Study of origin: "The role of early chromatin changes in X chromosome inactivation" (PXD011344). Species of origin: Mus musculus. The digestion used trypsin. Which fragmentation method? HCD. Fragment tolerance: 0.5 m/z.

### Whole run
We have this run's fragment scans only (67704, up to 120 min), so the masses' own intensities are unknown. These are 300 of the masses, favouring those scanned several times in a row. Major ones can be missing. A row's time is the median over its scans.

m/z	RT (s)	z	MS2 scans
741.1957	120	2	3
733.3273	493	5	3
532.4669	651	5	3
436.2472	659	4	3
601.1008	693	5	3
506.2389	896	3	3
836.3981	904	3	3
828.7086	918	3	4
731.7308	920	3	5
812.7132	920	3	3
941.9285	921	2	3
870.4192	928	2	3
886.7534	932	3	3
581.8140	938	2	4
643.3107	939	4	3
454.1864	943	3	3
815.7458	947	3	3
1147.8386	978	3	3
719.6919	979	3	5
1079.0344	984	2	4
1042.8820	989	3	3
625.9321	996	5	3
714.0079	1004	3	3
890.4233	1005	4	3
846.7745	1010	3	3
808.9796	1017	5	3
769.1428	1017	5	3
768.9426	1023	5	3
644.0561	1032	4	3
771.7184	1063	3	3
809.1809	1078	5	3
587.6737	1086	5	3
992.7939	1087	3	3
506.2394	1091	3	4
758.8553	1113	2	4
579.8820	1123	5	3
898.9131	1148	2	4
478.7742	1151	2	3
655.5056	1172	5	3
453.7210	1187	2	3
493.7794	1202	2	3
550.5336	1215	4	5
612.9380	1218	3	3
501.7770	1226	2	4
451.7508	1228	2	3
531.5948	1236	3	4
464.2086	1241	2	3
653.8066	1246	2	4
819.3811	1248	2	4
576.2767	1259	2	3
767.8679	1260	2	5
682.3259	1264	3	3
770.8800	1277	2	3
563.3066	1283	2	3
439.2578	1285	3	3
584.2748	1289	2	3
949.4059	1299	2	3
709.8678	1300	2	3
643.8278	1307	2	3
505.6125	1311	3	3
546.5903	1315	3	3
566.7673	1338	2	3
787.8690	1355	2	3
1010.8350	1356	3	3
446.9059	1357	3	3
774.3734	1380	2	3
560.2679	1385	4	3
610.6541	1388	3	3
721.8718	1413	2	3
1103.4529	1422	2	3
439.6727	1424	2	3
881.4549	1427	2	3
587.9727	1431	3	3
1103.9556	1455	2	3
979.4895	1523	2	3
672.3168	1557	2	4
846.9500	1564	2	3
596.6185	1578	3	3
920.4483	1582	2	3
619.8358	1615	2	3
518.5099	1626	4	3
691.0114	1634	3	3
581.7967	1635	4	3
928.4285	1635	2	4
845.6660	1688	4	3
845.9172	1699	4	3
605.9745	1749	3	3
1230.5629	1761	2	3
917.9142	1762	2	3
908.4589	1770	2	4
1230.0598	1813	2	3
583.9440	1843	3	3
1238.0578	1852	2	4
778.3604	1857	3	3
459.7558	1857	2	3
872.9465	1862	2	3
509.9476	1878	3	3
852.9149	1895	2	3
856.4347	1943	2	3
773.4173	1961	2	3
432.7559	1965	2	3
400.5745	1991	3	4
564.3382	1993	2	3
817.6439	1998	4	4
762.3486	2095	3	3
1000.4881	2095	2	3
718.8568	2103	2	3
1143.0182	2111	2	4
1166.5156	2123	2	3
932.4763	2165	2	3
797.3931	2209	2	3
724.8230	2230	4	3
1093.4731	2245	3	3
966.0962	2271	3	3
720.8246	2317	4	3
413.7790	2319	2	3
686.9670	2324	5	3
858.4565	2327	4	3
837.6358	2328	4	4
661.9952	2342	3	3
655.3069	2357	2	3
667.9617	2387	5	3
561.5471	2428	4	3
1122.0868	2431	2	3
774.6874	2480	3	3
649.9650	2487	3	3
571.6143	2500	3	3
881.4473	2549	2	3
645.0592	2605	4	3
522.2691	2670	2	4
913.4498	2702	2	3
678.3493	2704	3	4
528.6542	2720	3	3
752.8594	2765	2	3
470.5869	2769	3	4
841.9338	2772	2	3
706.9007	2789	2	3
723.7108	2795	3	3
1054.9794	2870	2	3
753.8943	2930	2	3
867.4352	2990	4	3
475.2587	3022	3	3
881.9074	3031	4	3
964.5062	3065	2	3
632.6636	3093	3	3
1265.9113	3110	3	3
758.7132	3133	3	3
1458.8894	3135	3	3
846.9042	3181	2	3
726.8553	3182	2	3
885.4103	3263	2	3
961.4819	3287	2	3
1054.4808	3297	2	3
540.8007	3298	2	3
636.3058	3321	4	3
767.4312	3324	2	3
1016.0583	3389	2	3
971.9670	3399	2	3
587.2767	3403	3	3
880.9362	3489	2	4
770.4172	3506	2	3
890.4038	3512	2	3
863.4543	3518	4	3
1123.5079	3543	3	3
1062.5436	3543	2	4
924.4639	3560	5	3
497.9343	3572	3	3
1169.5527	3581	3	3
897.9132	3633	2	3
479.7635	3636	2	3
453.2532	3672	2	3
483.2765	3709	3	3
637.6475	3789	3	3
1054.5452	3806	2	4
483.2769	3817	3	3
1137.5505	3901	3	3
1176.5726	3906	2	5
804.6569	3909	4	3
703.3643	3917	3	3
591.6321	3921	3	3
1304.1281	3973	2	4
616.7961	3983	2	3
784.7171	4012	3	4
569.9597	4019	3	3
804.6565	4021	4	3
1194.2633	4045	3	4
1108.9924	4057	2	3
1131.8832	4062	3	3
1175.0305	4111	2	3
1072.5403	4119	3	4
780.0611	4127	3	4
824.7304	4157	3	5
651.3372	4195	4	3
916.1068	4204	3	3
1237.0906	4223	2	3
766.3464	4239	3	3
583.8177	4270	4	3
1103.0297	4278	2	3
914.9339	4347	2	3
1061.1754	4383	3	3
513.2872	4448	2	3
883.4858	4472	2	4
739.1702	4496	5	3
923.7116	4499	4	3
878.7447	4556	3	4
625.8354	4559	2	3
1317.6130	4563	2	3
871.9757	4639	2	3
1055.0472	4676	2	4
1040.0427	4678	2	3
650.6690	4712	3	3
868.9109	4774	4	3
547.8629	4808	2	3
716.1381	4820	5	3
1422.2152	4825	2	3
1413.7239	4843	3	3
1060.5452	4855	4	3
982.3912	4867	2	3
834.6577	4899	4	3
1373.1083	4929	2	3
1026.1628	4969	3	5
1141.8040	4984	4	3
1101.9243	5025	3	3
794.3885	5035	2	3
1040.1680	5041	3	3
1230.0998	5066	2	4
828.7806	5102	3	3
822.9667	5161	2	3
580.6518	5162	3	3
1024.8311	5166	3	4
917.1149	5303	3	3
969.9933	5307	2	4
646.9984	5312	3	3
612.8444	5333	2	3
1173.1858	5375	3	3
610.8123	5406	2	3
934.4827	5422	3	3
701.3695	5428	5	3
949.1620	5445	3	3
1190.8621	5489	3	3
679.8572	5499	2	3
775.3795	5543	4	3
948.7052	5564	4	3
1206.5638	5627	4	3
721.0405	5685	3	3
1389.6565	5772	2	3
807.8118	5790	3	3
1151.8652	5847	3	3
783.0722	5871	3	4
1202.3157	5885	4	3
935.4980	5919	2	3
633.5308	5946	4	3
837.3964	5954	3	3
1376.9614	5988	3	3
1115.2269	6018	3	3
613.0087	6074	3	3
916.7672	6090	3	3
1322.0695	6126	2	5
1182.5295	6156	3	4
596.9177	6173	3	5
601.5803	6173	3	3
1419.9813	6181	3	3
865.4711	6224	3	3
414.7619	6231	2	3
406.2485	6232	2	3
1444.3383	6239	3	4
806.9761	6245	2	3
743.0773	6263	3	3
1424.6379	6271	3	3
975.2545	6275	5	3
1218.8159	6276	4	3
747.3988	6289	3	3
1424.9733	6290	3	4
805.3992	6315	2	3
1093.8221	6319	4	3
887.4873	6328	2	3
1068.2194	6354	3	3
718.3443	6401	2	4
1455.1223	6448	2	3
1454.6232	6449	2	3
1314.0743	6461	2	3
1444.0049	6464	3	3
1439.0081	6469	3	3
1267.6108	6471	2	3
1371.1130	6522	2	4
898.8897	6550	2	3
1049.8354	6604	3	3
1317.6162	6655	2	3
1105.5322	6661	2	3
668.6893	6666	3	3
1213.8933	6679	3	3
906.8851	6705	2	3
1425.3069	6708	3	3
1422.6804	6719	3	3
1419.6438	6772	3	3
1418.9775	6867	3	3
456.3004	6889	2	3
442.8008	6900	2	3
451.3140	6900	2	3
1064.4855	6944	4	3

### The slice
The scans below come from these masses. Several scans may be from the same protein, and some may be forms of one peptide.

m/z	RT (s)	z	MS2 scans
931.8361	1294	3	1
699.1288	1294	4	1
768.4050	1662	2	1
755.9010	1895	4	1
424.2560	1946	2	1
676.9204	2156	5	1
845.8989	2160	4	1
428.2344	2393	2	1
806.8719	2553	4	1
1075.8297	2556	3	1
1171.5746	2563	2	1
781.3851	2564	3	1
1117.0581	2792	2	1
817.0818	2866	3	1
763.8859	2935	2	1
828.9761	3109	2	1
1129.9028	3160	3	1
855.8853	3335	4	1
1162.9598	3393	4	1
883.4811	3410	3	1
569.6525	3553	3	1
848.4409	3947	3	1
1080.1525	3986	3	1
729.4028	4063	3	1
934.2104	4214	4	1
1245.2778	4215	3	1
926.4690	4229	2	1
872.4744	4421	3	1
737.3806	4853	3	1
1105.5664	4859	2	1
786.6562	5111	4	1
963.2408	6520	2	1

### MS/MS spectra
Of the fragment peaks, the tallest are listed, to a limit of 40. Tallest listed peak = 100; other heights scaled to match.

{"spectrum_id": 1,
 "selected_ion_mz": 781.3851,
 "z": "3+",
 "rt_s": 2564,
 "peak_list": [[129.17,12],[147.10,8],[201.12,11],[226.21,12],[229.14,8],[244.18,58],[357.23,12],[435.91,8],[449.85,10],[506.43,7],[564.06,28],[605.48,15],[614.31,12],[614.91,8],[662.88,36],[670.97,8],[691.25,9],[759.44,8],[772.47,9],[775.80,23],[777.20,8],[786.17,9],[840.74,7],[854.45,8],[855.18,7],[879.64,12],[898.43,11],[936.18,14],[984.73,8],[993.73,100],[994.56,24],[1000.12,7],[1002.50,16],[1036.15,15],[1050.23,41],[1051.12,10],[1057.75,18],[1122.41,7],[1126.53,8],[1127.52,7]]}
Matched peaks: 147.10 is y1; 244.18 is y2; 357.23 is y3; 772.47 is y6; 1002.50 is y8; 1000.12 is y16²⁺; 1057.75 is y17²⁺; 1122.41 is y18²⁺; 229.14 is b2; 898.43 is b7; 449.85 is b7²⁺; 506.43 is b8²⁺; 1126.53 is b9; 564.06 is b9²⁺; 614.31 is b10²⁺; 670.97 is b11²⁺; 786.17 is b13²⁺; 854.45 is b14²⁺; 936.18 is b15²⁺; 993.73 is b16²⁺; 662.88 is b16³⁺; 1050.23 is b17²⁺; 129.17 is y1-H2O; 226.21 is y2-H2O; 605.48 is b10-H2O²⁺; 201.12 is a2; 1127.52 is b9 M+1
Likeliest peptide: VEDFNRHLDTLTEHYDIPK - 99%
Source protein: Protein FAM32A (Fam32a, Q9CR80)

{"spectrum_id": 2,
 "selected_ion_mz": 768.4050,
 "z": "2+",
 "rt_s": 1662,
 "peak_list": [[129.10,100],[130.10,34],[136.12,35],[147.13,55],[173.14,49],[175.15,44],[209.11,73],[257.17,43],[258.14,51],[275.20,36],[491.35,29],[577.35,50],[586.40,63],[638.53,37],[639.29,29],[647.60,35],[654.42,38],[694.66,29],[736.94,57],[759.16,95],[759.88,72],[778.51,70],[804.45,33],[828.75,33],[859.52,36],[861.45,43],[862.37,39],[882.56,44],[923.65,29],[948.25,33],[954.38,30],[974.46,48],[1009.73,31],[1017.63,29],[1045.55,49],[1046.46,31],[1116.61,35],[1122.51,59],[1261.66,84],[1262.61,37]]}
Matched peaks: 147.13 is y1; 275.20 is y2; 491.35 is y4; 654.42 is y5; 647.60 is y10²⁺; 882.56 is b7; 1045.55 is b8; 1261.66 is b10; 129.10 is y1-H2O; 257.17 is y2-H2O; 1017.63 is a8; 759.16 is p-H2O²⁺; 136.12 is imm. Y; 1046.46 is b8 M+1; 1262.61 is b10 M+1
Likeliest peptide: LERLQELYSEQK - 90%
Source protein: Pleckstrin homology-like domain family B member 2 (Phldb2, Q8K1N2)

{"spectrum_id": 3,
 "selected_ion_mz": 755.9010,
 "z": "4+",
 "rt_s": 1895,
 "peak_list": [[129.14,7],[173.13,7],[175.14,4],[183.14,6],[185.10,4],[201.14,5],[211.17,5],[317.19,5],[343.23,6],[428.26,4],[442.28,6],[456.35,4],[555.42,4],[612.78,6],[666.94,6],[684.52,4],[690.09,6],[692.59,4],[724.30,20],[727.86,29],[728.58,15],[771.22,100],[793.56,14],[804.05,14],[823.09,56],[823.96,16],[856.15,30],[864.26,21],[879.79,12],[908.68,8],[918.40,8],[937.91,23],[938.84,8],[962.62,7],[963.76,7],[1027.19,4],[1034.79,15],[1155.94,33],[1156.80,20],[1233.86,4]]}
Matched peaks: 175.14 is y1; 724.30 is y13²⁺; 918.40 is y16²⁺; 1155.94 is y20²⁺; 771.22 is y20³⁺; 804.05 is y21³⁺; 1233.86 is y22²⁺; 823.09 is y22³⁺; 856.15 is y23³⁺; 879.79 is y24³⁺; 908.68 is y25³⁺; 937.91 is y26³⁺; 211.17 is b2; 456.35 is b5; 555.42 is b6; 183.14 is a2; 428.26 is a5
Likeliest peptide: LPSSAVGVPSQYHLHPARPGHTSELLNR - 99%
Source protein: Taperin (Tprn, A2AI08)

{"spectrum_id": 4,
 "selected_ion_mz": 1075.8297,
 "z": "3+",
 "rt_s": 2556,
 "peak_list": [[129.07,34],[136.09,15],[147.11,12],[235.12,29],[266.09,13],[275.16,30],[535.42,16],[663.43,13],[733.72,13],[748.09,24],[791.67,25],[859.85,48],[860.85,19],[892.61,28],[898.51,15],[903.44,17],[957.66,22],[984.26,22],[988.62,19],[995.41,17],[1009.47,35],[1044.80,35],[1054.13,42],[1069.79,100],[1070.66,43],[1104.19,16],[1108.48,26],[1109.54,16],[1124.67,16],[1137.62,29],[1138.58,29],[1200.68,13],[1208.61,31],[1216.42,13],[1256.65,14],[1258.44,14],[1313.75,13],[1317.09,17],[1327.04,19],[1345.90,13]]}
Matched peaks: 147.11 is y1; 275.16 is y2; 663.43 is y5; 1044.80 is y17²⁺; 903.44 is b8; 1137.62 is b10; 748.09 is b13²⁺; 791.67 is b14²⁺; 892.61 is b16²⁺; 984.26 is b25³⁺; 129.07 is y1-H2O; 235.12 is a2; 535.42 is y4 or b5; 1345.90 is y22²⁺ or b23²⁺; 1069.79 is p-H2O³⁺; 136.09 is imm. Y
Likeliest peptide: YVSGKRPDYAPMESSDEEDEEFQFIKK isolated at M+1 - 90%
Source protein: Microfibrillar-associated protein 1A (Mfap1a, C0HKD8)

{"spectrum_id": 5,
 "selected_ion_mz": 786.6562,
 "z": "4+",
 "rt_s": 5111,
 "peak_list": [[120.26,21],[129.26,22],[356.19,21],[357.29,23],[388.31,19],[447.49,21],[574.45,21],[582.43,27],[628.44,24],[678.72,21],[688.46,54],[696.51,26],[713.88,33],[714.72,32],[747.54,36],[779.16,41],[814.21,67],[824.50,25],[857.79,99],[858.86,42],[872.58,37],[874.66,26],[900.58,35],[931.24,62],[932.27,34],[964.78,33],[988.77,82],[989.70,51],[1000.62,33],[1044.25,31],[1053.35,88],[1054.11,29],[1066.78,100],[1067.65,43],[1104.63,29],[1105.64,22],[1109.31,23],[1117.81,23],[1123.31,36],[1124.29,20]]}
Matched peaks: 872.58 is y7; 1000.62 is y8; 678.72 is y11²⁺; 814.21 is y14²⁺; 857.79 is y15²⁺; 931.24 is y16²⁺; 988.77 is y17²⁺; 1053.35 is y18²⁺; 356.19 is b3; 582.43 is b5; 696.51 is b6; 824.50 is b7; 447.49 is b8-H2O²⁺; 120.26 is imm. F
Likeliest peptide: FAHLLNQSQEDFSAEAELLKLQEEVVR - 99%
Source protein: a variant or close relative of IQ motif containing GTPase activating protein 3 (Iqgap3, F8VQ29)

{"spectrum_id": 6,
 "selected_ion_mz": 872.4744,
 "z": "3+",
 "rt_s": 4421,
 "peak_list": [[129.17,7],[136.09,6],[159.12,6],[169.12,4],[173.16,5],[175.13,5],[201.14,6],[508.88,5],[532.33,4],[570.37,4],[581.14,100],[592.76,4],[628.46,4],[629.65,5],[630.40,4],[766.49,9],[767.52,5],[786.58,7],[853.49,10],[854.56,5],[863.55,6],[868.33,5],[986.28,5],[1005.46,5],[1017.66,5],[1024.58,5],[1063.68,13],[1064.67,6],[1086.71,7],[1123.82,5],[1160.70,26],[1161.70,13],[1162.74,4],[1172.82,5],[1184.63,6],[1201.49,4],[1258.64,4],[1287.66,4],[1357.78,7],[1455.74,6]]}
Matched peaks: 175.13 is y1; 570.37 is y5; 766.49 is y7; 853.49 is y8; 1063.68 is y10; 532.33 is y10²⁺; 1160.70 is y11; 581.14 is y11²⁺; 201.14 is b2; 1287.66 is b12; 1455.74 is b14; 1123.82 is y22-H3PO4²⁺; 1357.78 is b14-H3PO4; 173.16 is a2; 767.52 is y7 M+1; 854.56 is y8 M+1; 1064.67 is y10 M+1; 1161.70 is y11 M+1
Likeliest peptide: SLAPAS(ph)PVRLSQPAPPISPVPVAQR - 75%; SLAPASPVRLS(ph)QPAPPISPVPVAQR - 5%
The fragments leave the site open.
Source protein: Taperin (Tprn, A2AI08), if the peptide is right

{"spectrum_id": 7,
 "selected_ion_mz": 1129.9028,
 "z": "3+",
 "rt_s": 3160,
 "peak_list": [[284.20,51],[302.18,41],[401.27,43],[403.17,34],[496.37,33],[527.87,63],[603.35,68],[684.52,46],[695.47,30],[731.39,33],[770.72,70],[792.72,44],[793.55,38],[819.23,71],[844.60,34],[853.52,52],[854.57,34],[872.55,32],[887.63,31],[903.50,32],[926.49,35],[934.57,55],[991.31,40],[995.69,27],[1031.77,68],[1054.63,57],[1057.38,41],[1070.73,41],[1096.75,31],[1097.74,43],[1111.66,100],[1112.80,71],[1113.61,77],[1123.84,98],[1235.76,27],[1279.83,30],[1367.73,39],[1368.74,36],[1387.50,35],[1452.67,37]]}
Matched peaks: 603.35 is y5; 731.39 is y6; 844.60 is y7; 1054.63 is y9; 527.87 is y9²⁺; 1367.73 is y12; 684.52 is y12²⁺; 1070.73 is y20²⁺; 284.20 is b6²⁺; 695.47 is b7; 853.52 is b9; 1123.84 is p-H2O³⁺; 854.57 is b9 M+1; 1368.74 is y12 M+1
Likeliest peptide: HSGTSPQASPALLTEEGSPTAPTDPILKPEETK isolated at M+1 - 90%
Source protein: Serine/threonine-protein kinase LMTK2 (Lmtk2, Q3TYD6)

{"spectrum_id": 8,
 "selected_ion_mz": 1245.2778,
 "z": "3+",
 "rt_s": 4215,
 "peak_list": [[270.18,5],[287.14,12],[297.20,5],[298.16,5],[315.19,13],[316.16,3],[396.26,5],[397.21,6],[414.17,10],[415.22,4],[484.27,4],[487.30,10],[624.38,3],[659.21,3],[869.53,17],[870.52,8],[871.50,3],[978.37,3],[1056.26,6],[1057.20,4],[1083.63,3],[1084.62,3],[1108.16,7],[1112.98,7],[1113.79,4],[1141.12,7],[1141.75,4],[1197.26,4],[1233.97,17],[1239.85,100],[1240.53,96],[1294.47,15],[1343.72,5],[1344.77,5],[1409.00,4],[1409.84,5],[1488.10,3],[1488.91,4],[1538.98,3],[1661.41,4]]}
Matched peaks: 487.30 is y4; 869.53 is y8; 1083.63 is y10; 1343.72 is y12; 1056.26 is y19²⁺; 1294.47 is y23²⁺; 1409.00 is y25²⁺; 315.19 is b2; 414.17 is b3; 297.20 is b2-H2O; 298.16 is b2-NH3; 396.26 is b3-H2O; 397.21 is b3-NH3; 484.27 is b4-NH3; 287.14 is a2; 415.22 is b3 M+1; 870.52 is y8 M+1; 1084.62 is y10 M+1; 1344.77 is y12 M+1
Likeliest peptide: QWVSSATSANDSFEIRPSSKPDMETIPIGDLQAR - 90%
Source protein: Taperin (Tprn, A2AI08)

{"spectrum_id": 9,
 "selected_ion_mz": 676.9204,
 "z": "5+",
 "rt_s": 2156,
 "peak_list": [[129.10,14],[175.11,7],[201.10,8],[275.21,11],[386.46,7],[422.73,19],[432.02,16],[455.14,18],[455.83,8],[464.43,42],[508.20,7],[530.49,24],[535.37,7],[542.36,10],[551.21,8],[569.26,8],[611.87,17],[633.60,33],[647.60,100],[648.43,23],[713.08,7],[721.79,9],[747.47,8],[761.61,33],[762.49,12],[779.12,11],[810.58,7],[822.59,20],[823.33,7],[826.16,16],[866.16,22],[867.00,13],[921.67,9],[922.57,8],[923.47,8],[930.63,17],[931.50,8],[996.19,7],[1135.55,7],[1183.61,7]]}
Matched peaks: 275.21 is y2; 535.37 is y4; 810.58 is y6; 1183.61 is y9; 779.12 is y12²⁺; 822.59 is y13²⁺; 866.16 is y14²⁺; 930.63 is y15²⁺; 996.19 is y16²⁺; 530.49 is b9²⁺; 611.87 is b10²⁺; 761.61 is b13²⁺; 826.16 is b14²⁺; 551.21 is b14³⁺; 129.10 is a1 or y1-H2O; 647.60 is b11²⁺ or b17³⁺; 921.67 is y15-H2O²⁺ or y7-H2O
Likeliest peptide: RYVSGKRPDYAPMESSDEEDEEFQFIKK - 90%
Source protein: Microfibrillar-associated protein 1A (Mfap1a, C0HKD8)

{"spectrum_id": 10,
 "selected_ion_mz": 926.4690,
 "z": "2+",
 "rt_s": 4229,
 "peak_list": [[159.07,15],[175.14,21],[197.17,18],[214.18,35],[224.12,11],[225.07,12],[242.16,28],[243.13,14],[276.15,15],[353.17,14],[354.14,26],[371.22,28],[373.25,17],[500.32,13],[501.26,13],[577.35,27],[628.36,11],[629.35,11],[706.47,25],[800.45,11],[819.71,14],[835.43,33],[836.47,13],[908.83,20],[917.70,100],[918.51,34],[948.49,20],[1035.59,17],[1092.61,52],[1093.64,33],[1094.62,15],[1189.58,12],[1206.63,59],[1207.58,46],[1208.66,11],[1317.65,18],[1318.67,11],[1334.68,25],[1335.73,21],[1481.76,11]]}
Matched peaks: 175.14 is y1; 373.25 is y3; 577.35 is y5; 706.47 is y6; 835.43 is y7; 948.49 is y8; 1035.59 is y9; 1092.61 is y10; 1206.63 is y11; 1334.68 is y12; 1481.76 is y13; 242.16 is b2; 371.22 is b3; 1189.58 is y11-NH3; 1317.65 is y12-NH3; 224.12 is b2-H2O; 225.07 is b2-NH3; 353.17 is b3-H2O; 354.14 is b3-NH3; 500.32 is b4-H2O; 501.26 is b4-NH3; 628.36 is b5-H2O; 800.45 is b7-NH3; 214.18 is a2; 917.70 is p-H2O²⁺; 836.47 is y7 M+1; 1093.64 is y10 M+1; 1207.58 is y11 M+1; 1318.67 is y12-NH3 M+1; 1335.73 is y12 M+1
Likeliest peptide: QLEFQNGSLEEGFVVR - 99%
Source protein: Pleckstrin homology-like domain family B member 2 (Phldb2, Q8K1N2)

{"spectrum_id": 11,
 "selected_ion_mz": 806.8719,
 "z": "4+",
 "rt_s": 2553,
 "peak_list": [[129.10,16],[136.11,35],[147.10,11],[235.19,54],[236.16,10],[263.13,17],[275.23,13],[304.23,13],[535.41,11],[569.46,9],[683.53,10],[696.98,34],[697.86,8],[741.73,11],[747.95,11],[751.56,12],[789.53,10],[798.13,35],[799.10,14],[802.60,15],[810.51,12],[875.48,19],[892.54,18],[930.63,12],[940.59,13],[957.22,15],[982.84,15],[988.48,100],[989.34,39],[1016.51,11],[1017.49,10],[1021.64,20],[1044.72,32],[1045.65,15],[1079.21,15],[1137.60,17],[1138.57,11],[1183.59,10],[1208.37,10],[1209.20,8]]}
Relative to scan 9, the neutral mass is about 156.11 Da lighter. Shared peaks include that scan's y2, y6, y9 and y15²⁺. Shifted by that mass, divided by the ion's charge: that scan's b13²⁺ to 683.53 (b12²⁺ here), b14²⁺ to 747.95 (b13²⁺ here).
Matched peaks: 147.10 is y1; 275.23 is y2; 810.51 is y6; 1183.59 is y9; 930.63 is y15²⁺; 1044.72 is y17²⁺; 696.98 is y17³⁺; 988.48 is y25³⁺; 263.13 is b2; 1137.60 is b10; 569.46 is b10²⁺; 683.53 is b12²⁺; 747.95 is b13²⁺; 892.54 is b16²⁺; 957.22 is b17²⁺; 1021.64 is b18²⁺; 1079.21 is b19²⁺; 1208.37 is b21²⁺; 129.10 is y1-H2O; 235.19 is a2; 875.48 is a8; 535.41 is y4 or b5; 802.60 is p-H2O⁴⁺; 136.11 is imm. Y; 1138.57 is b10 M+1
Likeliest peptide: YVSGKRPDYAPMESSDEEDEEFQFIKK - 99%
Source protein: Microfibrillar-associated protein 1A (Mfap1a, C0HKD8)

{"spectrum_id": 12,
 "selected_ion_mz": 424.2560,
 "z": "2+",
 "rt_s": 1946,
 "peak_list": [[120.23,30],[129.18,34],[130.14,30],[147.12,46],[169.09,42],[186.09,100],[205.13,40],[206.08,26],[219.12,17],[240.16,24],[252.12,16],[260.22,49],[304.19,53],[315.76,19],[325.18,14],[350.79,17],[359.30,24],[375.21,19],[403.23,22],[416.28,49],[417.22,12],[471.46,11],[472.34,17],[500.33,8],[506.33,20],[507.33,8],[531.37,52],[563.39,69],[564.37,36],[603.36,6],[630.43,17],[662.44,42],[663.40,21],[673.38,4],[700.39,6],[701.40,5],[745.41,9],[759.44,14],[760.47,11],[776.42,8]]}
Matched peaks: 147.12 is y1; 260.22 is y2; 359.30 is y3; 506.33 is y4; 563.39 is y5; 662.44 is y6; 776.42 is y7; 186.09 is b2; 701.40 is b7; 129.18 is y1-H2O; 759.44 is y7-NH3; 169.09 is b2-NH3; 325.18 is b4-NH3; 673.38 is a7; 120.23 is imm. F; 507.33 is y4 M+1; 663.40 is y6 M+1
Likeliest peptide: ANVGFVIK - 99%
Source protein: IQ motif containing GTPase activating protein 3 (Iqgap3, F8VQ29)

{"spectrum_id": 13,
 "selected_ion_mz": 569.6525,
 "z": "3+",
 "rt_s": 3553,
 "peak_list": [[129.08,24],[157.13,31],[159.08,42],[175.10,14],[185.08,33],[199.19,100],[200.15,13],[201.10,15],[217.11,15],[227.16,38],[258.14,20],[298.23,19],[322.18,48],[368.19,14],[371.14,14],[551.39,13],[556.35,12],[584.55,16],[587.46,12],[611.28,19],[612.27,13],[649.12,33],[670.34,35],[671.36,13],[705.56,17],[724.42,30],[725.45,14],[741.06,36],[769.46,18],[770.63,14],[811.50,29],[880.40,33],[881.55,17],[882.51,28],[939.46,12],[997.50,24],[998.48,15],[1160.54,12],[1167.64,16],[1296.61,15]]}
Matched peaks: 556.35 is y5; 670.34 is y6; 769.46 is y7; 882.51 is y8; 997.50 is y9; 371.14 is y10³⁺; 1167.64 is y11; 584.55 is y11²⁺; 1296.61 is y12; 649.12 is y12²⁺; 705.56 is y13²⁺; 741.06 is y14²⁺; 227.16 is b2; 298.23 is b3; 129.08 is y1-H2O; 258.14 is y2-NH3; 199.19 is a2; 671.36 is y6 M+1; 998.48 is y9 M+1
Likeliest peptide: IIAIEGLDLVNGSHQK - 99%
Source protein: Serine/threonine-protein kinase haspin (Haspin, Q9Z0R0)

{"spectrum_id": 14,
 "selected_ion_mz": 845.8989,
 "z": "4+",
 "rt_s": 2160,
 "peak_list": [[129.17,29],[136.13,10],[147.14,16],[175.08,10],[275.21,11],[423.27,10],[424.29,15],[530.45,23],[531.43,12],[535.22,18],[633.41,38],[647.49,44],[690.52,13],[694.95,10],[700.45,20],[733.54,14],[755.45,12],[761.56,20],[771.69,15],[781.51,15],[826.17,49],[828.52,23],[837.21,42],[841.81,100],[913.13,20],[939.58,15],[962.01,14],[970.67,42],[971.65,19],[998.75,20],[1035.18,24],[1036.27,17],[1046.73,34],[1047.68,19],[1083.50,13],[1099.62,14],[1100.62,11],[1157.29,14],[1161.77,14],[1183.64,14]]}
Same neutral mass as scan 9, in a different charge state and at about the same time. The peaks in common include that scan's b9²⁺, b13²⁺, b14²⁺, y2 and y9.
Matched peaks: 147.14 is y1; 275.21 is y2; 939.58 is y7; 1183.64 is y9; 1161.77 is y19²⁺; 424.29 is b7²⁺; 530.45 is b9²⁺; 761.56 is b13²⁺; 826.17 is b14²⁺; 913.13 is b16²⁺; 970.67 is b17²⁺; 1035.18 is b18²⁺; 690.52 is b18³⁺; 1099.62 is b19²⁺; 733.54 is b19³⁺; 1157.29 is b20²⁺; 998.75 is b25³⁺; 129.17 is a1 or y1-H2O; 647.49 is b11²⁺ or b17³⁺; 841.81 is p-H2O⁴⁺; 136.13 is imm. Y
Likeliest peptide: RYVSGKRPDYAPMESSDEEDEEFQFIKK - 99%
Source protein: Microfibrillar-associated protein 1A (Mfap1a, C0HKD8)

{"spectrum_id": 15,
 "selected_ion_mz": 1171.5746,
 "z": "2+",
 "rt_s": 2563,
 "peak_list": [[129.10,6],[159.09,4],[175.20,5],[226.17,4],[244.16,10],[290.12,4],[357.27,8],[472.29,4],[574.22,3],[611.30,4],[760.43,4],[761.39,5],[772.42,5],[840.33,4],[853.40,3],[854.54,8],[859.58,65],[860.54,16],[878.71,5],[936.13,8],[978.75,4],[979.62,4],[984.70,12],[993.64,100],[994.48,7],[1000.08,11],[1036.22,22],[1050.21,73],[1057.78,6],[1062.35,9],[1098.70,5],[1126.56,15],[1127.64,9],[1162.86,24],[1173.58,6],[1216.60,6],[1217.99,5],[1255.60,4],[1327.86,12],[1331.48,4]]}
Same neutral mass as scan 1, at another charge and at about the same time. The peaks in common include that scan's b14²⁺, b15²⁺, b17²⁺, y2, y3, y6, y16²⁺ and y17²⁺.
Matched peaks: 244.16 is y2; 357.27 is y3; 472.29 is y4; 772.42 is y6; 1216.60 is y10; 1000.08 is y16²⁺; 1057.78 is y17²⁺; 761.39 is b6; 1126.56 is b9; 854.54 is b14²⁺; 936.13 is b15²⁺; 1050.21 is b17²⁺; 129.10 is y1-H2O; 226.17 is y2-H2O; 984.70 is b16-H2O²⁺; 993.64 is b16²⁺ or b8-H2O; 1162.86 is p-H2O²⁺; 1127.64 is b9 M+1
Likeliest peptide: VEDFNRHLDTLTEHYDIPK - 99%
Source protein: Protein FAM32A (Fam32a, Q9CR80)

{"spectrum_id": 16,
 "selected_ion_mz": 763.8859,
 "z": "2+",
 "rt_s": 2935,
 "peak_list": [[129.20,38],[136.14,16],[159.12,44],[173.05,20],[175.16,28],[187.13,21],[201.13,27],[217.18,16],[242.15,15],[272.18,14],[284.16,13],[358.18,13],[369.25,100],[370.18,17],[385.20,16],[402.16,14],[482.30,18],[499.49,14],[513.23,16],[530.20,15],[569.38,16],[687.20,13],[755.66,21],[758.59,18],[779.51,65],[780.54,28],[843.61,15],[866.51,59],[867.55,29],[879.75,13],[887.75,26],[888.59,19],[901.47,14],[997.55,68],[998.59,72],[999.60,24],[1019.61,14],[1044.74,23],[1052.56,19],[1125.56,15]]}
Matched peaks: 175.16 is y1; 272.18 is y2; 369.25 is y3; 482.30 is y4; 569.38 is y5; 779.51 is y7; 866.51 is y8; 997.55 is y9; 499.49 is y9²⁺; 1125.56 is y10; 173.05 is b2; 402.16 is b4; 530.20 is b5; 385.20 is b4-NH3; 513.23 is b5-NH3; 370.18 is y3 M+1; 780.54 is y7 M+1; 867.55 is y8 M+1
Likeliest peptide: ATDNQMSPLSLPPR - 99%
Source protein: Pleckstrin homology-like domain family B member 2 (Phldb2, Q8K1N2)

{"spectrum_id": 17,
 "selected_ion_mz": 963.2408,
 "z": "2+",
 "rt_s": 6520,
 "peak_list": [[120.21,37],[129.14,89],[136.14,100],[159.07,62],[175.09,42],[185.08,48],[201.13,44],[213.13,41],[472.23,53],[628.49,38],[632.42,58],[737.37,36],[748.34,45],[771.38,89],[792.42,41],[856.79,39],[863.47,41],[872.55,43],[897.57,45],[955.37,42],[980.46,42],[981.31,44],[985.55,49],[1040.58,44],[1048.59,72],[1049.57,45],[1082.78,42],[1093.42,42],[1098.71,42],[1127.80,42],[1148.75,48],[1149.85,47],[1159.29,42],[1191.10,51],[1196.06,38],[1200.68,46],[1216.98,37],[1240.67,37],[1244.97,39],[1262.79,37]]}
Matched peaks: none made
Likeliest peptide: no confident match

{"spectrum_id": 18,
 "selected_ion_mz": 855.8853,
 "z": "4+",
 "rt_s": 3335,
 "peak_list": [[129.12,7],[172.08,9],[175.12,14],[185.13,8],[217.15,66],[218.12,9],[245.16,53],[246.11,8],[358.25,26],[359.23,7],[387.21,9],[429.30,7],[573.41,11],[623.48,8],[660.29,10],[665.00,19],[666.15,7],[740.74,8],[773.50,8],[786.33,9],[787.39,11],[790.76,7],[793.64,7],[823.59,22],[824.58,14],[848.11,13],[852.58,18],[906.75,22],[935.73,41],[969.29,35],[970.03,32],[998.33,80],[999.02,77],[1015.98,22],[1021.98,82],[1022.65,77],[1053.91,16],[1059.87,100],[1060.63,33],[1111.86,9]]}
Matched peaks: 175.12 is y1; 387.21 is y3; 573.41 is y5; 660.29 is y6; 773.50 is y7; 665.00 is y12²⁺; 787.39 is y15²⁺; 906.75 is y25³⁺; 935.73 is y26³⁺; 998.33 is y28³⁺; 1021.98 is y29³⁺; 1059.87 is y30³⁺; 245.16 is b2; 358.25 is b3; 429.30 is b4; 217.15 is a2; 969.29 is y27³⁺ or b28³⁺; 359.23 is b3 M+1
Likeliest peptide: MLLASTSSDDFDRASYSGTSPSHSFISGEPDR - 90%
Source protein: Pleckstrin homology-like domain family B member 2 (Phldb2, Q8K1N2)

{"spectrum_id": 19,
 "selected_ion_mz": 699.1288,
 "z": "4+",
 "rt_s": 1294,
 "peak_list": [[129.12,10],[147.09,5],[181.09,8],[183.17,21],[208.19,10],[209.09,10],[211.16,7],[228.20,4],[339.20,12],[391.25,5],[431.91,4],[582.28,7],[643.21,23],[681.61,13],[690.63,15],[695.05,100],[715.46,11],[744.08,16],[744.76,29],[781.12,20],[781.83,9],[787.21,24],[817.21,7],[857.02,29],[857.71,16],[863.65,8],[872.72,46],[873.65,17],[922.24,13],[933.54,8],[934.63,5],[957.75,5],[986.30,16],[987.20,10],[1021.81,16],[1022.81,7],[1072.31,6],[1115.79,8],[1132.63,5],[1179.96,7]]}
Matched peaks: 147.09 is y1; 872.72 is y15²⁺; 582.28 is y15³⁺; 922.24 is y16²⁺; 957.75 is y17²⁺; 986.30 is y18²⁺; 1021.81 is y19²⁺; 681.61 is y19³⁺; 1115.79 is y21²⁺; 744.08 is y21³⁺; 1179.96 is y22²⁺; 857.02 is y24³⁺; 129.12 is y1-H2O; 228.20 is y2-H2O; 208.19 is b2-H2O; 209.09 is b2-NH3; 933.54 is b10-H2O; 695.05 is p-H2O⁴⁺; 934.63 is b10-H2O M+1
Likeliest peptide: QPPIQSTAGAVPVRNEKGEISMEKVK - 90%
Source protein: Microfibrillar-associated protein 1A (Mfap1a, C0HKD8)

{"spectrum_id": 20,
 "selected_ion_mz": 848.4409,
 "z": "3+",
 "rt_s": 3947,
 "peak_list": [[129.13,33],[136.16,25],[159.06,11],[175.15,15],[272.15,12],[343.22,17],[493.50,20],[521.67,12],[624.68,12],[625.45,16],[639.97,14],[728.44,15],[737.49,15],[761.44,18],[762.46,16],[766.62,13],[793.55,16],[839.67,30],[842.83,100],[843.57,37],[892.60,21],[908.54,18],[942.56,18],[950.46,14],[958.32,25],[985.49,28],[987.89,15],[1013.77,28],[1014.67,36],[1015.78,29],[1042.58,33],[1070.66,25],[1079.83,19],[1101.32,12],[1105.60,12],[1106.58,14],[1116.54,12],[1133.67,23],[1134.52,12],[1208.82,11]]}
Matched peaks: 175.15 is y1; 272.15 is y2; 343.22 is y3; 761.44 is y7; 985.49 is y9; 493.50 is y9²⁺; 1042.58 is y10; 737.49 is y14²⁺; 908.54 is y18²⁺; 958.32 is y19²⁺; 1079.83 is y21²⁺; 728.44 is b7; 843.57 is b8; 942.56 is b9; 1013.77 is b10; 1070.66 is b11; 1101.32 is b22²⁺; 839.67 is b17-H2O²⁺; 842.83 is p-H2O³⁺
Likeliest peptide: KGSLQDVDVAGFGNLGHSASFLAPR - 99%
Source protein: Pleckstrin homology-like domain family B member 2 (Phldb2, Q8K1N2)

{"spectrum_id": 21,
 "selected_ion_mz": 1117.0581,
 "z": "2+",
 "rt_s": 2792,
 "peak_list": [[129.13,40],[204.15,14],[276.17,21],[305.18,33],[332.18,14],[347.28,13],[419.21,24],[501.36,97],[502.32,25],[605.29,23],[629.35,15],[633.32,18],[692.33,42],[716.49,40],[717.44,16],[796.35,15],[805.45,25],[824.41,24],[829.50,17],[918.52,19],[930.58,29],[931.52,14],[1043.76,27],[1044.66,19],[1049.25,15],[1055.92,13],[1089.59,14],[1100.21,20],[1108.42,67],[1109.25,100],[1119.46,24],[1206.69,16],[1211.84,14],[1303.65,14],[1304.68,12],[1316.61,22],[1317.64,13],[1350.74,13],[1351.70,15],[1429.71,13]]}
Matched peaks: 305.18 is y3; 501.36 is y5; 629.35 is y6; 716.49 is y7; 829.50 is y8; 930.58 is y9; 1206.69 is y11; 1350.74 is y13; 276.17 is b2; 347.28 is b3; 633.32 is b6; 796.35 is b7; 1303.65 is b12; 129.13 is y1-H2O; 605.29 is a6; 1043.76 is y10 or y20²⁺; 1108.42 is p-H2O²⁺; 502.32 is y5 M+1; 717.44 is y7 M+1; 931.52 is y9 M+1; 1304.68 is b12 M+1
Likeliest peptide: FKANGDYSGSYLTLSQPVSAK - 99%
Source protein: Pleckstrin homology-like domain family B member 2 (Phldb2, Q8K1N2)

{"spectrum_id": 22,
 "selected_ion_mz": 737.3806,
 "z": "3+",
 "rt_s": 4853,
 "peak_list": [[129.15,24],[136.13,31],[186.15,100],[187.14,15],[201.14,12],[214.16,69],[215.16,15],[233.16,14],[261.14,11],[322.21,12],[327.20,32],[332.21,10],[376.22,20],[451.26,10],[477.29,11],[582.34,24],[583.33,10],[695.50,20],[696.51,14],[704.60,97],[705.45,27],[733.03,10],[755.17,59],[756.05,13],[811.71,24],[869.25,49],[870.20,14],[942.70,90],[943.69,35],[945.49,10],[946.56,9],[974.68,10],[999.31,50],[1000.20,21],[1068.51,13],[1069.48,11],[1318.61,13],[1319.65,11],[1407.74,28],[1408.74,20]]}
Matched peaks: 332.21 is y3; 1407.74 is y13; 704.60 is y13²⁺; 755.17 is y14²⁺; 811.71 is y15²⁺; 869.25 is y16²⁺; 942.70 is y17²⁺; 999.31 is y18²⁺; 214.16 is b2; 327.20 is b3; 129.15 is y1-H2O; 201.14 is y2-NH3; 695.50 is y13-H2O²⁺; 186.15 is a2; 1408.74 is y13 M+1
Likeliest peptide: NVIFDITPGDEAGRFFVNAK - 90%
Source protein: IQ motif containing GTPase activating protein 3 (Iqgap3, F8VQ29)

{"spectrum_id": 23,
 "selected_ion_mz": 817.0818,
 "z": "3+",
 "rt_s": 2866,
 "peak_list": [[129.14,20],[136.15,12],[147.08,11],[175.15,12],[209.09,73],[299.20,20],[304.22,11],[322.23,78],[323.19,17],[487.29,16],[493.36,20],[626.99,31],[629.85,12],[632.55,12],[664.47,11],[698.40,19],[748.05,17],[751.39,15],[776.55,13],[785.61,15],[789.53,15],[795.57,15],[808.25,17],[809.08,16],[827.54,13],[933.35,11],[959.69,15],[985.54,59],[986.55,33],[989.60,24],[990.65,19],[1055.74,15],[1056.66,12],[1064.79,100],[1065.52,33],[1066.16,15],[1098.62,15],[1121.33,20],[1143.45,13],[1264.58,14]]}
Matched peaks: 147.08 is y1; 664.47 is y6; 751.39 is y7; 985.54 is y9; 493.36 is y9²⁺; 1098.62 is y10; 959.69 is y19²⁺; 1064.79 is y21²⁺; 1121.33 is y22²⁺; 748.05 is y22³⁺; 209.09 is b2; 322.23 is b3; 626.99 is b13²⁺; 129.14 is y1-H2O; 1055.74 is y21-H2O²⁺; 304.22 is b3-H2O; 986.55 is y9 M+1
Likeliest peptide: AHLPLGQSNSCGSVLPHSLATMTK - 90%
Source protein: Pleckstrin homology-like domain family B member 2 (Phldb2, Q8K1N2)

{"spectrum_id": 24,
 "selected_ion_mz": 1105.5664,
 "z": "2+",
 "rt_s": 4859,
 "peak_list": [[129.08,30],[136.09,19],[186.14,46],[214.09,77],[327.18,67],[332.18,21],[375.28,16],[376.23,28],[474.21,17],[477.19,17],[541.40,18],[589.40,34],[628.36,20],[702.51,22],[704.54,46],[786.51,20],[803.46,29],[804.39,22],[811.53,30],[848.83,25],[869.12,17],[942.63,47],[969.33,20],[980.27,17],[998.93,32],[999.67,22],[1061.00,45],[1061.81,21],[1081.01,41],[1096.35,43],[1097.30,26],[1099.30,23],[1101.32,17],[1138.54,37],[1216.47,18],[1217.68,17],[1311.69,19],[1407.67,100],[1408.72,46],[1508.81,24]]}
Same neutral mass as scan 22, at another charge and at about the same time. Shared peaks include that scan's b3, y3, y13, y13²⁺, y15²⁺, y16²⁺, y17²⁺ and y18²⁺.
Matched peaks: 332.18 is y3; 1138.54 is y10; 1407.67 is y13; 704.54 is y13²⁺; 1508.81 is y14; 811.53 is y15²⁺; 869.12 is y16²⁺; 942.63 is y17²⁺; 998.93 is y18²⁺; 214.09 is b2; 327.18 is b3; 474.21 is b4; 589.40 is b5; 702.51 is b6; 803.46 is b7; 129.08 is y1-H2O; 786.51 is b7-NH3; 1311.69 is b13-H2O; 186.14 is a2; 1096.35 is p-H2O²⁺; 1408.72 is y13 M+1
Likeliest peptide: NVIFDITPGDEAGRFFVNAK - 90%
Source protein: IQ motif containing GTPase activating protein 3 (Iqgap3, F8VQ29)

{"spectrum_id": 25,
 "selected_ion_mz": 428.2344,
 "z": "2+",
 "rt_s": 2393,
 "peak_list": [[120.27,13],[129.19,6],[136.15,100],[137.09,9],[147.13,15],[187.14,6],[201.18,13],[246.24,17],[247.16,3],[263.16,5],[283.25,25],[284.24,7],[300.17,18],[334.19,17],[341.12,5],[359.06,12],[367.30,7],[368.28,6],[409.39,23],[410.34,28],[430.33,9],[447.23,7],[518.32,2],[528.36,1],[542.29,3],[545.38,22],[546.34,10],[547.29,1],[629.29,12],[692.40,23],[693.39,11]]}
Matched peaks: 147.13 is y1; 246.24 is y2; 430.33 is y4; 545.38 is y5; 692.40 is y6; 129.19 is y1-H2O; 528.36 is y5-NH3; 283.25 is a2; 546.34 is y5 M+1; 693.39 is y6 M+1
Likeliest peptide: YFDALVK - 99%
Source protein: IQ motif containing GTPase activating protein 3 (Iqgap3, F8VQ29)

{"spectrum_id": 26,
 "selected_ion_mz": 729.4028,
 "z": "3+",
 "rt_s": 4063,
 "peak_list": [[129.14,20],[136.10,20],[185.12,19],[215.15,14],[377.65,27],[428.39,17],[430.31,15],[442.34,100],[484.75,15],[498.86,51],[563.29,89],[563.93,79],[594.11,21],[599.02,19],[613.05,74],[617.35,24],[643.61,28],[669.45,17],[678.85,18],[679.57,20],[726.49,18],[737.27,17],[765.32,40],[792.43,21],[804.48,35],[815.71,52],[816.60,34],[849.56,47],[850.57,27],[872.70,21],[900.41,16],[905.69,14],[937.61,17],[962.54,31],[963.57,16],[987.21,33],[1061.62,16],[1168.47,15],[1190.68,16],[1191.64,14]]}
Matched peaks: 792.43 is y7; 849.56 is y8; 962.54 is y9; 1061.62 is y10; 1190.68 is y11; 617.35 is b5; 377.65 is b6²⁺; 442.34 is b7²⁺; 498.86 is b8²⁺; 563.29 is b9²⁺; 613.05 is b10²⁺; 669.45 is b11²⁺; 484.75 is b13³⁺; 900.41 is b16²⁺; 643.61 is y12-H2O²⁺; 737.27 is b6-NH3; 129.14 is a1 or y1-H2O; 726.49 is b13²⁺ or a6; 136.10 is imm. Y; 850.57 is y8 M+1; 963.57 is y9 M+1; 1191.64 is y11 M+1
Likeliest peptide: RYPTVHEIEVIGGYLALQK - 99%
Source protein: Taperin (Tprn, A2AI08)

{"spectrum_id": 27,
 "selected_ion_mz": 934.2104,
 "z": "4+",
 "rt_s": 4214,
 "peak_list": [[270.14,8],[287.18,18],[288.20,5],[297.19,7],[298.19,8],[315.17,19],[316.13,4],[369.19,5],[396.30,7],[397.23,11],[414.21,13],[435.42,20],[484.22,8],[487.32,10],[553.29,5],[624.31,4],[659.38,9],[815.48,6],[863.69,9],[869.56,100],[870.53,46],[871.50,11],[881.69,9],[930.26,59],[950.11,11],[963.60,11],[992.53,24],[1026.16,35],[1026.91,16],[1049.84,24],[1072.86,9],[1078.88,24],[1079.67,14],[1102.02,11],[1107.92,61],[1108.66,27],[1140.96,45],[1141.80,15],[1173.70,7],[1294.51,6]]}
The same neutral mass as scan 8, at another charge and at about the same time. Recurring here: scan 8's b2, b3, y4, y8 and y23²⁺.
Matched peaks: 487.32 is y4; 869.56 is y8; 435.42 is y8²⁺; 1294.51 is y23²⁺; 963.60 is y26³⁺; 992.53 is y27³⁺; 1049.84 is y29³⁺; 1078.88 is y30³⁺; 1107.92 is y31³⁺; 1140.96 is y32³⁺; 315.17 is b2; 414.21 is b3; 297.19 is b2-H2O; 298.19 is b2-NH3; 396.30 is b3-H2O; 397.23 is b3-NH3; 484.22 is b4-NH3; 287.18 is a2; 659.38 is y6 or b6; 1026.16 is b19²⁺ or y28³⁺; 870.53 is y8 M+1
Likeliest peptide: QWVSSATSANDSFEIRPSSKPDMETIPIGDLQAR - 90%
Source protein: Taperin (Tprn, A2AI08)

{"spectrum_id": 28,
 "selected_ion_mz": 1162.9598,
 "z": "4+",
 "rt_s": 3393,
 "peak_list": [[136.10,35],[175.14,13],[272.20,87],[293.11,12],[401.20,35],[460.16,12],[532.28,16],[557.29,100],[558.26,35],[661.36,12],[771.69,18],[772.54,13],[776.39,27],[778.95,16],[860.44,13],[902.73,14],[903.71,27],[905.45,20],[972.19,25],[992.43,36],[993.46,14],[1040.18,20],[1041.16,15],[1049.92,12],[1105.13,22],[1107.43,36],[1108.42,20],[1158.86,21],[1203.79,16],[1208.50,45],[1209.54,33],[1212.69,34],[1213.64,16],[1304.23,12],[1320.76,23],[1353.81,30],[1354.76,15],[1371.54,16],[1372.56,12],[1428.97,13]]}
Matched peaks: 175.14 is y1; 272.20 is y2; 401.20 is y3; 532.28 is y4; 661.36 is y5; 776.39 is y6; 905.45 is y7; 992.43 is y8; 1107.43 is y9; 1208.50 is y10; 1371.54 is y11; 860.44 is b7; 1040.18 is b18²⁺; 1212.69 is b21²⁺; 1320.76 is b23²⁺; 1428.97 is b25²⁺; 1203.79 is b21-H2O²⁺; 903.71 is b15²⁺ or b24-H2O³⁺; 136.10 is imm. Y; 993.46 is y8 M+1; 1108.42 is y9 M+1; 1209.54 is y10 M+1; 1372.56 is y11 M+1
Likeliest peptide: KNEEMEVMEVEDEGRSGEESESESEYEEYTDSEDEMEPR isolated at M+1 - 80%; KNEEMEVMEVEDEGR(cit)SGEESESESEYEEYTDSEDEMEPR - 10%
The 1 Da shift has two readings: isotope or deamidation.
Source protein: Microfibrillar-associated protein 1A (Mfap1a, C0HKD8)

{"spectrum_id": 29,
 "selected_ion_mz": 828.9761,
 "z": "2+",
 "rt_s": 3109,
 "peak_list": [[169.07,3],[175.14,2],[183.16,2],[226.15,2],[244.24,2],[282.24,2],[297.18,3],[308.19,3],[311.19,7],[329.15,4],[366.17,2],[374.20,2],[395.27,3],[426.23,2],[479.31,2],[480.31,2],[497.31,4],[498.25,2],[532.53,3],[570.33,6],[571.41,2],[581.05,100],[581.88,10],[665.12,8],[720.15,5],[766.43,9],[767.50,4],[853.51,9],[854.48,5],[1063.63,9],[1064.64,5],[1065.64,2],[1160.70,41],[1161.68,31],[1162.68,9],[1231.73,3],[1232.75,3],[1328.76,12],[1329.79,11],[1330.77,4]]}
Matched peaks: 175.14 is y1; 374.20 is y3; 570.33 is y5; 766.43 is y7; 853.51 is y8; 1063.63 is y10; 532.53 is y10²⁺; 1160.70 is y11; 581.05 is y11²⁺; 1231.73 is y12; 1328.76 is y13; 665.12 is y13²⁺; 329.15 is b3; 426.23 is b4; 497.31 is b5; 183.16 is b2-H2O; 311.19 is b3-H2O; 479.31 is b5-H2O; 498.25 is b5 M+1; 571.41 is y5 M+1; 767.50 is y7 M+1; 854.48 is y8 M+1; 1064.64 is y10 M+1; 1161.68 is y11 M+1; 1329.79 is y13 M+1
Likeliest peptide: LSQPAPPISPVPVAQR - 99%
Source protein: Taperin (Tprn, A2AI08)

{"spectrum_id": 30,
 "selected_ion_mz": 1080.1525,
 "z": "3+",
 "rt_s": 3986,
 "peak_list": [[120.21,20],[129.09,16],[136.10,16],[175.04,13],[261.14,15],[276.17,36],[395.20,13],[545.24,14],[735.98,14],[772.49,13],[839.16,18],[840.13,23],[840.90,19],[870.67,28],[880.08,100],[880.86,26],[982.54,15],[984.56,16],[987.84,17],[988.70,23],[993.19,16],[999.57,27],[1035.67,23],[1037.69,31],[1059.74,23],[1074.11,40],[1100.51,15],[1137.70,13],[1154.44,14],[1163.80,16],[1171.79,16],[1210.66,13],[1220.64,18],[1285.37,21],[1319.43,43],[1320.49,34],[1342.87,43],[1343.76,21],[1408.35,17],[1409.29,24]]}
Matched peaks: 261.14 is y2; 545.24 is y4; 1100.51 is y9; 1171.79 is y10; 839.16 is y14²⁺; 984.56 is y16²⁺; 1220.64 is y20²⁺; 1285.37 is y21²⁺; 1342.87 is y22²⁺; 1408.35 is y23²⁺; 129.09 is b2; 276.17 is b3; 772.49 is y6-NH3 or b13-H2O²⁺; 1074.11 is p-H2O³⁺; 120.21 is imm. F; 136.10 is imm. Y
Likeliest peptide: GAFFMDEDEEVYKRDFSAPTLEDHFNK isolated at M+1 - 85%
Source protein: Microfibrillar-associated protein 1A (Mfap1a, C0HKD8)

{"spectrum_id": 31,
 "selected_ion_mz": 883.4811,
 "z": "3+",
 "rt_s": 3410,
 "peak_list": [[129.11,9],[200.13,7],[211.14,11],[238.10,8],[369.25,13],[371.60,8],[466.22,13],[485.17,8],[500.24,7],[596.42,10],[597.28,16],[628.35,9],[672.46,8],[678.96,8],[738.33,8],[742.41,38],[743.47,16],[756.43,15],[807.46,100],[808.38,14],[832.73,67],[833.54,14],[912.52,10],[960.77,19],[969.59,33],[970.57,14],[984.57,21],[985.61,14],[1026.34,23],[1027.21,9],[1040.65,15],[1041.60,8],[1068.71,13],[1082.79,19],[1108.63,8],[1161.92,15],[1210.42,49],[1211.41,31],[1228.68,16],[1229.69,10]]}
Matched peaks: 742.41 is y6; 371.60 is y6²⁺; 912.52 is y8; 969.59 is y9; 1040.65 is y10; 1228.68 is y12; 678.96 is y13²⁺; 832.73 is y16²⁺; 960.77 is y18²⁺; 1026.34 is y19²⁺; 1082.79 is y20²⁺; 1161.92 is y22²⁺; 1210.42 is y23²⁺; 807.46 is y23³⁺; 129.11 is y1-H2O; 628.35 is y5-NH3; 743.47 is y6 M+1; 970.57 is y9 M+1; 1041.60 is y10 M+1; 1229.69 is y12 M+1
Likeliest peptide: (carb)-SVPSALMKQPPIQSTAGAVPVRNEK - 65%
Source protein: Microfibrillar-associated protein 1A (Mfap1a, C0HKD8), if the peptide is right

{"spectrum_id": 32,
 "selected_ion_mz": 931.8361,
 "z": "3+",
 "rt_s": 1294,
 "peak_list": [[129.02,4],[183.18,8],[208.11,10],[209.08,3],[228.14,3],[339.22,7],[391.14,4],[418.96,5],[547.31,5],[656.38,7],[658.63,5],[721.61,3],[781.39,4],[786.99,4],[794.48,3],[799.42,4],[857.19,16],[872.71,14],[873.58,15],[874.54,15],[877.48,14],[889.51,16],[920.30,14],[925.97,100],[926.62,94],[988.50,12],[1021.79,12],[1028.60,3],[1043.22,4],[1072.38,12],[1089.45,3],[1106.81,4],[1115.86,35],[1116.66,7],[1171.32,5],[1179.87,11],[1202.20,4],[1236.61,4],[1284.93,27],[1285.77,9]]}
Same neutral mass as scan 19, at another charge and at about the same time. The peaks in common include scan 19's y15²⁺, y19²⁺, y21²⁺, y22²⁺ and y24³⁺.
Matched peaks: 721.61 is y6; 872.71 is y15²⁺; 1021.79 is y19²⁺; 1072.38 is y20²⁺; 1115.86 is y21²⁺; 1179.87 is y22²⁺; 786.99 is y22³⁺; 1236.61 is y23²⁺; 1284.93 is y24²⁺; 857.19 is y24³⁺; 889.51 is y25³⁺; 129.02 is y1-H2O; 228.14 is y2-H2O; 1106.81 is y21-H2O²⁺; 208.11 is b2-H2O; 547.31 is b5-NH3; 877.48 is b25-H2O³⁺ or b25-NH3³⁺; 925.97 is p-H2O³⁺
Likeliest peptide: QPPIQSTAGAVPVRNEKGEISMEKVK - 90%
Source protein: Microfibrillar-associated protein 1A (Mfap1a, C0HKD8)

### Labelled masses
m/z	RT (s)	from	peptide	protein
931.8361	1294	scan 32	QPPIQSTAGAVPVRNEKGEISMEKVK	Mfap1a
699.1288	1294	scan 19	QPPIQSTAGAVPVRNEKGEISMEKVK	Mfap1a
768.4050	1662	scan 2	LERLQELYSEQK	Phldb2
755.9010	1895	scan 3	LPSSAVGVPSQYHLHPARPGHTSELLNR	Tprn
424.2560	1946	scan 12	ANVGFVIK	Iqgap3
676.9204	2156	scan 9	RYVSGKRPDYAPMESSDEEDEEFQFIKK	Mfap1a
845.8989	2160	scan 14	RYVSGKRPDYAPMESSDEEDEEFQFIKK	Mfap1a
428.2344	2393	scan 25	YFDALVK	Iqgap3
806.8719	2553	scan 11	YVSGKRPDYAPMESSDEEDEEFQFIKK	Mfap1a
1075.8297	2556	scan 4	YVSGKRPDYAPMESSDEEDEEFQFIKK isolated at M+1	Mfap1a
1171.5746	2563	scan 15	VEDFNRHLDTLTEHYDIPK	Fam32a
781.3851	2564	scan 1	VEDFNRHLDTLTEHYDIPK	Fam32a
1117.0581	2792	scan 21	FKANGDYSGSYLTLSQPVSAK	Phldb2
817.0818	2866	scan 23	AHLPLGQSNSCGSVLPHSLATMTK	Phldb2
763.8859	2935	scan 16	ATDNQMSPLSLPPR	Phldb2
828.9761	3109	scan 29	LSQPAPPISPVPVAQR	Tprn
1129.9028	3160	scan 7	HSGTSPQASPALLTEEGSPTAPTDPILKPEETK isolated at M+1	Lmtk2
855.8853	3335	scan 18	MLLASTSSDDFDRASYSGTSPSHSFISGEPDR	Phldb2
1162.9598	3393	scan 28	KNEEMEVMEVEDEGRSGEESESESEYEEYTDSEDEMEPR isolated at M+1 (uncertain)	Mfap1a
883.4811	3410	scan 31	(carb)-SVPSALMKQPPIQSTAGAVPVRNEK (uncertain)	Mfap1a, if the peptide is right
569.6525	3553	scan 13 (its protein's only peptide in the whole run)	IIAIEGLDLVNGSHQK	Haspin (rests on one peptide)
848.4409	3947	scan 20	KGSLQDVDVAGFGNLGHSASFLAPR	Phldb2
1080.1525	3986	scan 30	GAFFMDEDEEVYKRDFSAPTLEDHFNK isolated at M+1	Mfap1a
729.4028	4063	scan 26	RYPTVHEIEVIGGYLALQK	Tprn
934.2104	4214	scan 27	QWVSSATSANDSFEIRPSSKPDMETIPIGDLQAR	Tprn
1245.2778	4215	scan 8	QWVSSATSANDSFEIRPSSKPDMETIPIGDLQAR	Tprn
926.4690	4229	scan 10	QLEFQNGSLEEGFVVR	Phldb2
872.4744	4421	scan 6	SLAPAS(ph)PVRLSQPAPPISPVPVAQR (uncertain)	Tprn, if the peptide is right
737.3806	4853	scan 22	NVIFDITPGDEAGRFFVNAK	Iqgap3
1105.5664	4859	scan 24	NVIFDITPGDEAGRFFVNAK	Iqgap3
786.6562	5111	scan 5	FAHLLNQSQEDFSAEAELLKLQEEVVR	a variant or close relative of Iqgap3
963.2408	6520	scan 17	not assigned	-

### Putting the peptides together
- Scans 2, 10, 16, 18, 20, 21 and 23: 7 peptides of Pleckstrin homology-like domain family B member 2 (Phldb2, Q8K1N2). These scans cover residues 10-25, 49-69, 261-274, 340-371, 508-532, 675-686 and 921-944 of its 1249 residues.
- Scans 3, 8, 26, 27 and 29: 4 peptides of Taperin (Tprn, A2AI08). These scans cover residues 188-203, 325-358, 511-538 and 592-610 of its 749 residues. Scan 6 may belong here too.
- Scans 4, 9, 11, 14, 19, 28, 30 and 32: 5 peptides of Microfibrillar-associated protein 1A (Mfap1a, C0HKD8). These scans cover residues 10-35, 38-65, 160-198 and 345-371 of its 439 residues. Scan 31 may belong here too.
- Scans 5, 12, 22, 24 and 25: 4 peptides of IQ motif containing GTPase activating protein 3 (Iqgap3, F8VQ29) or of its close relatives.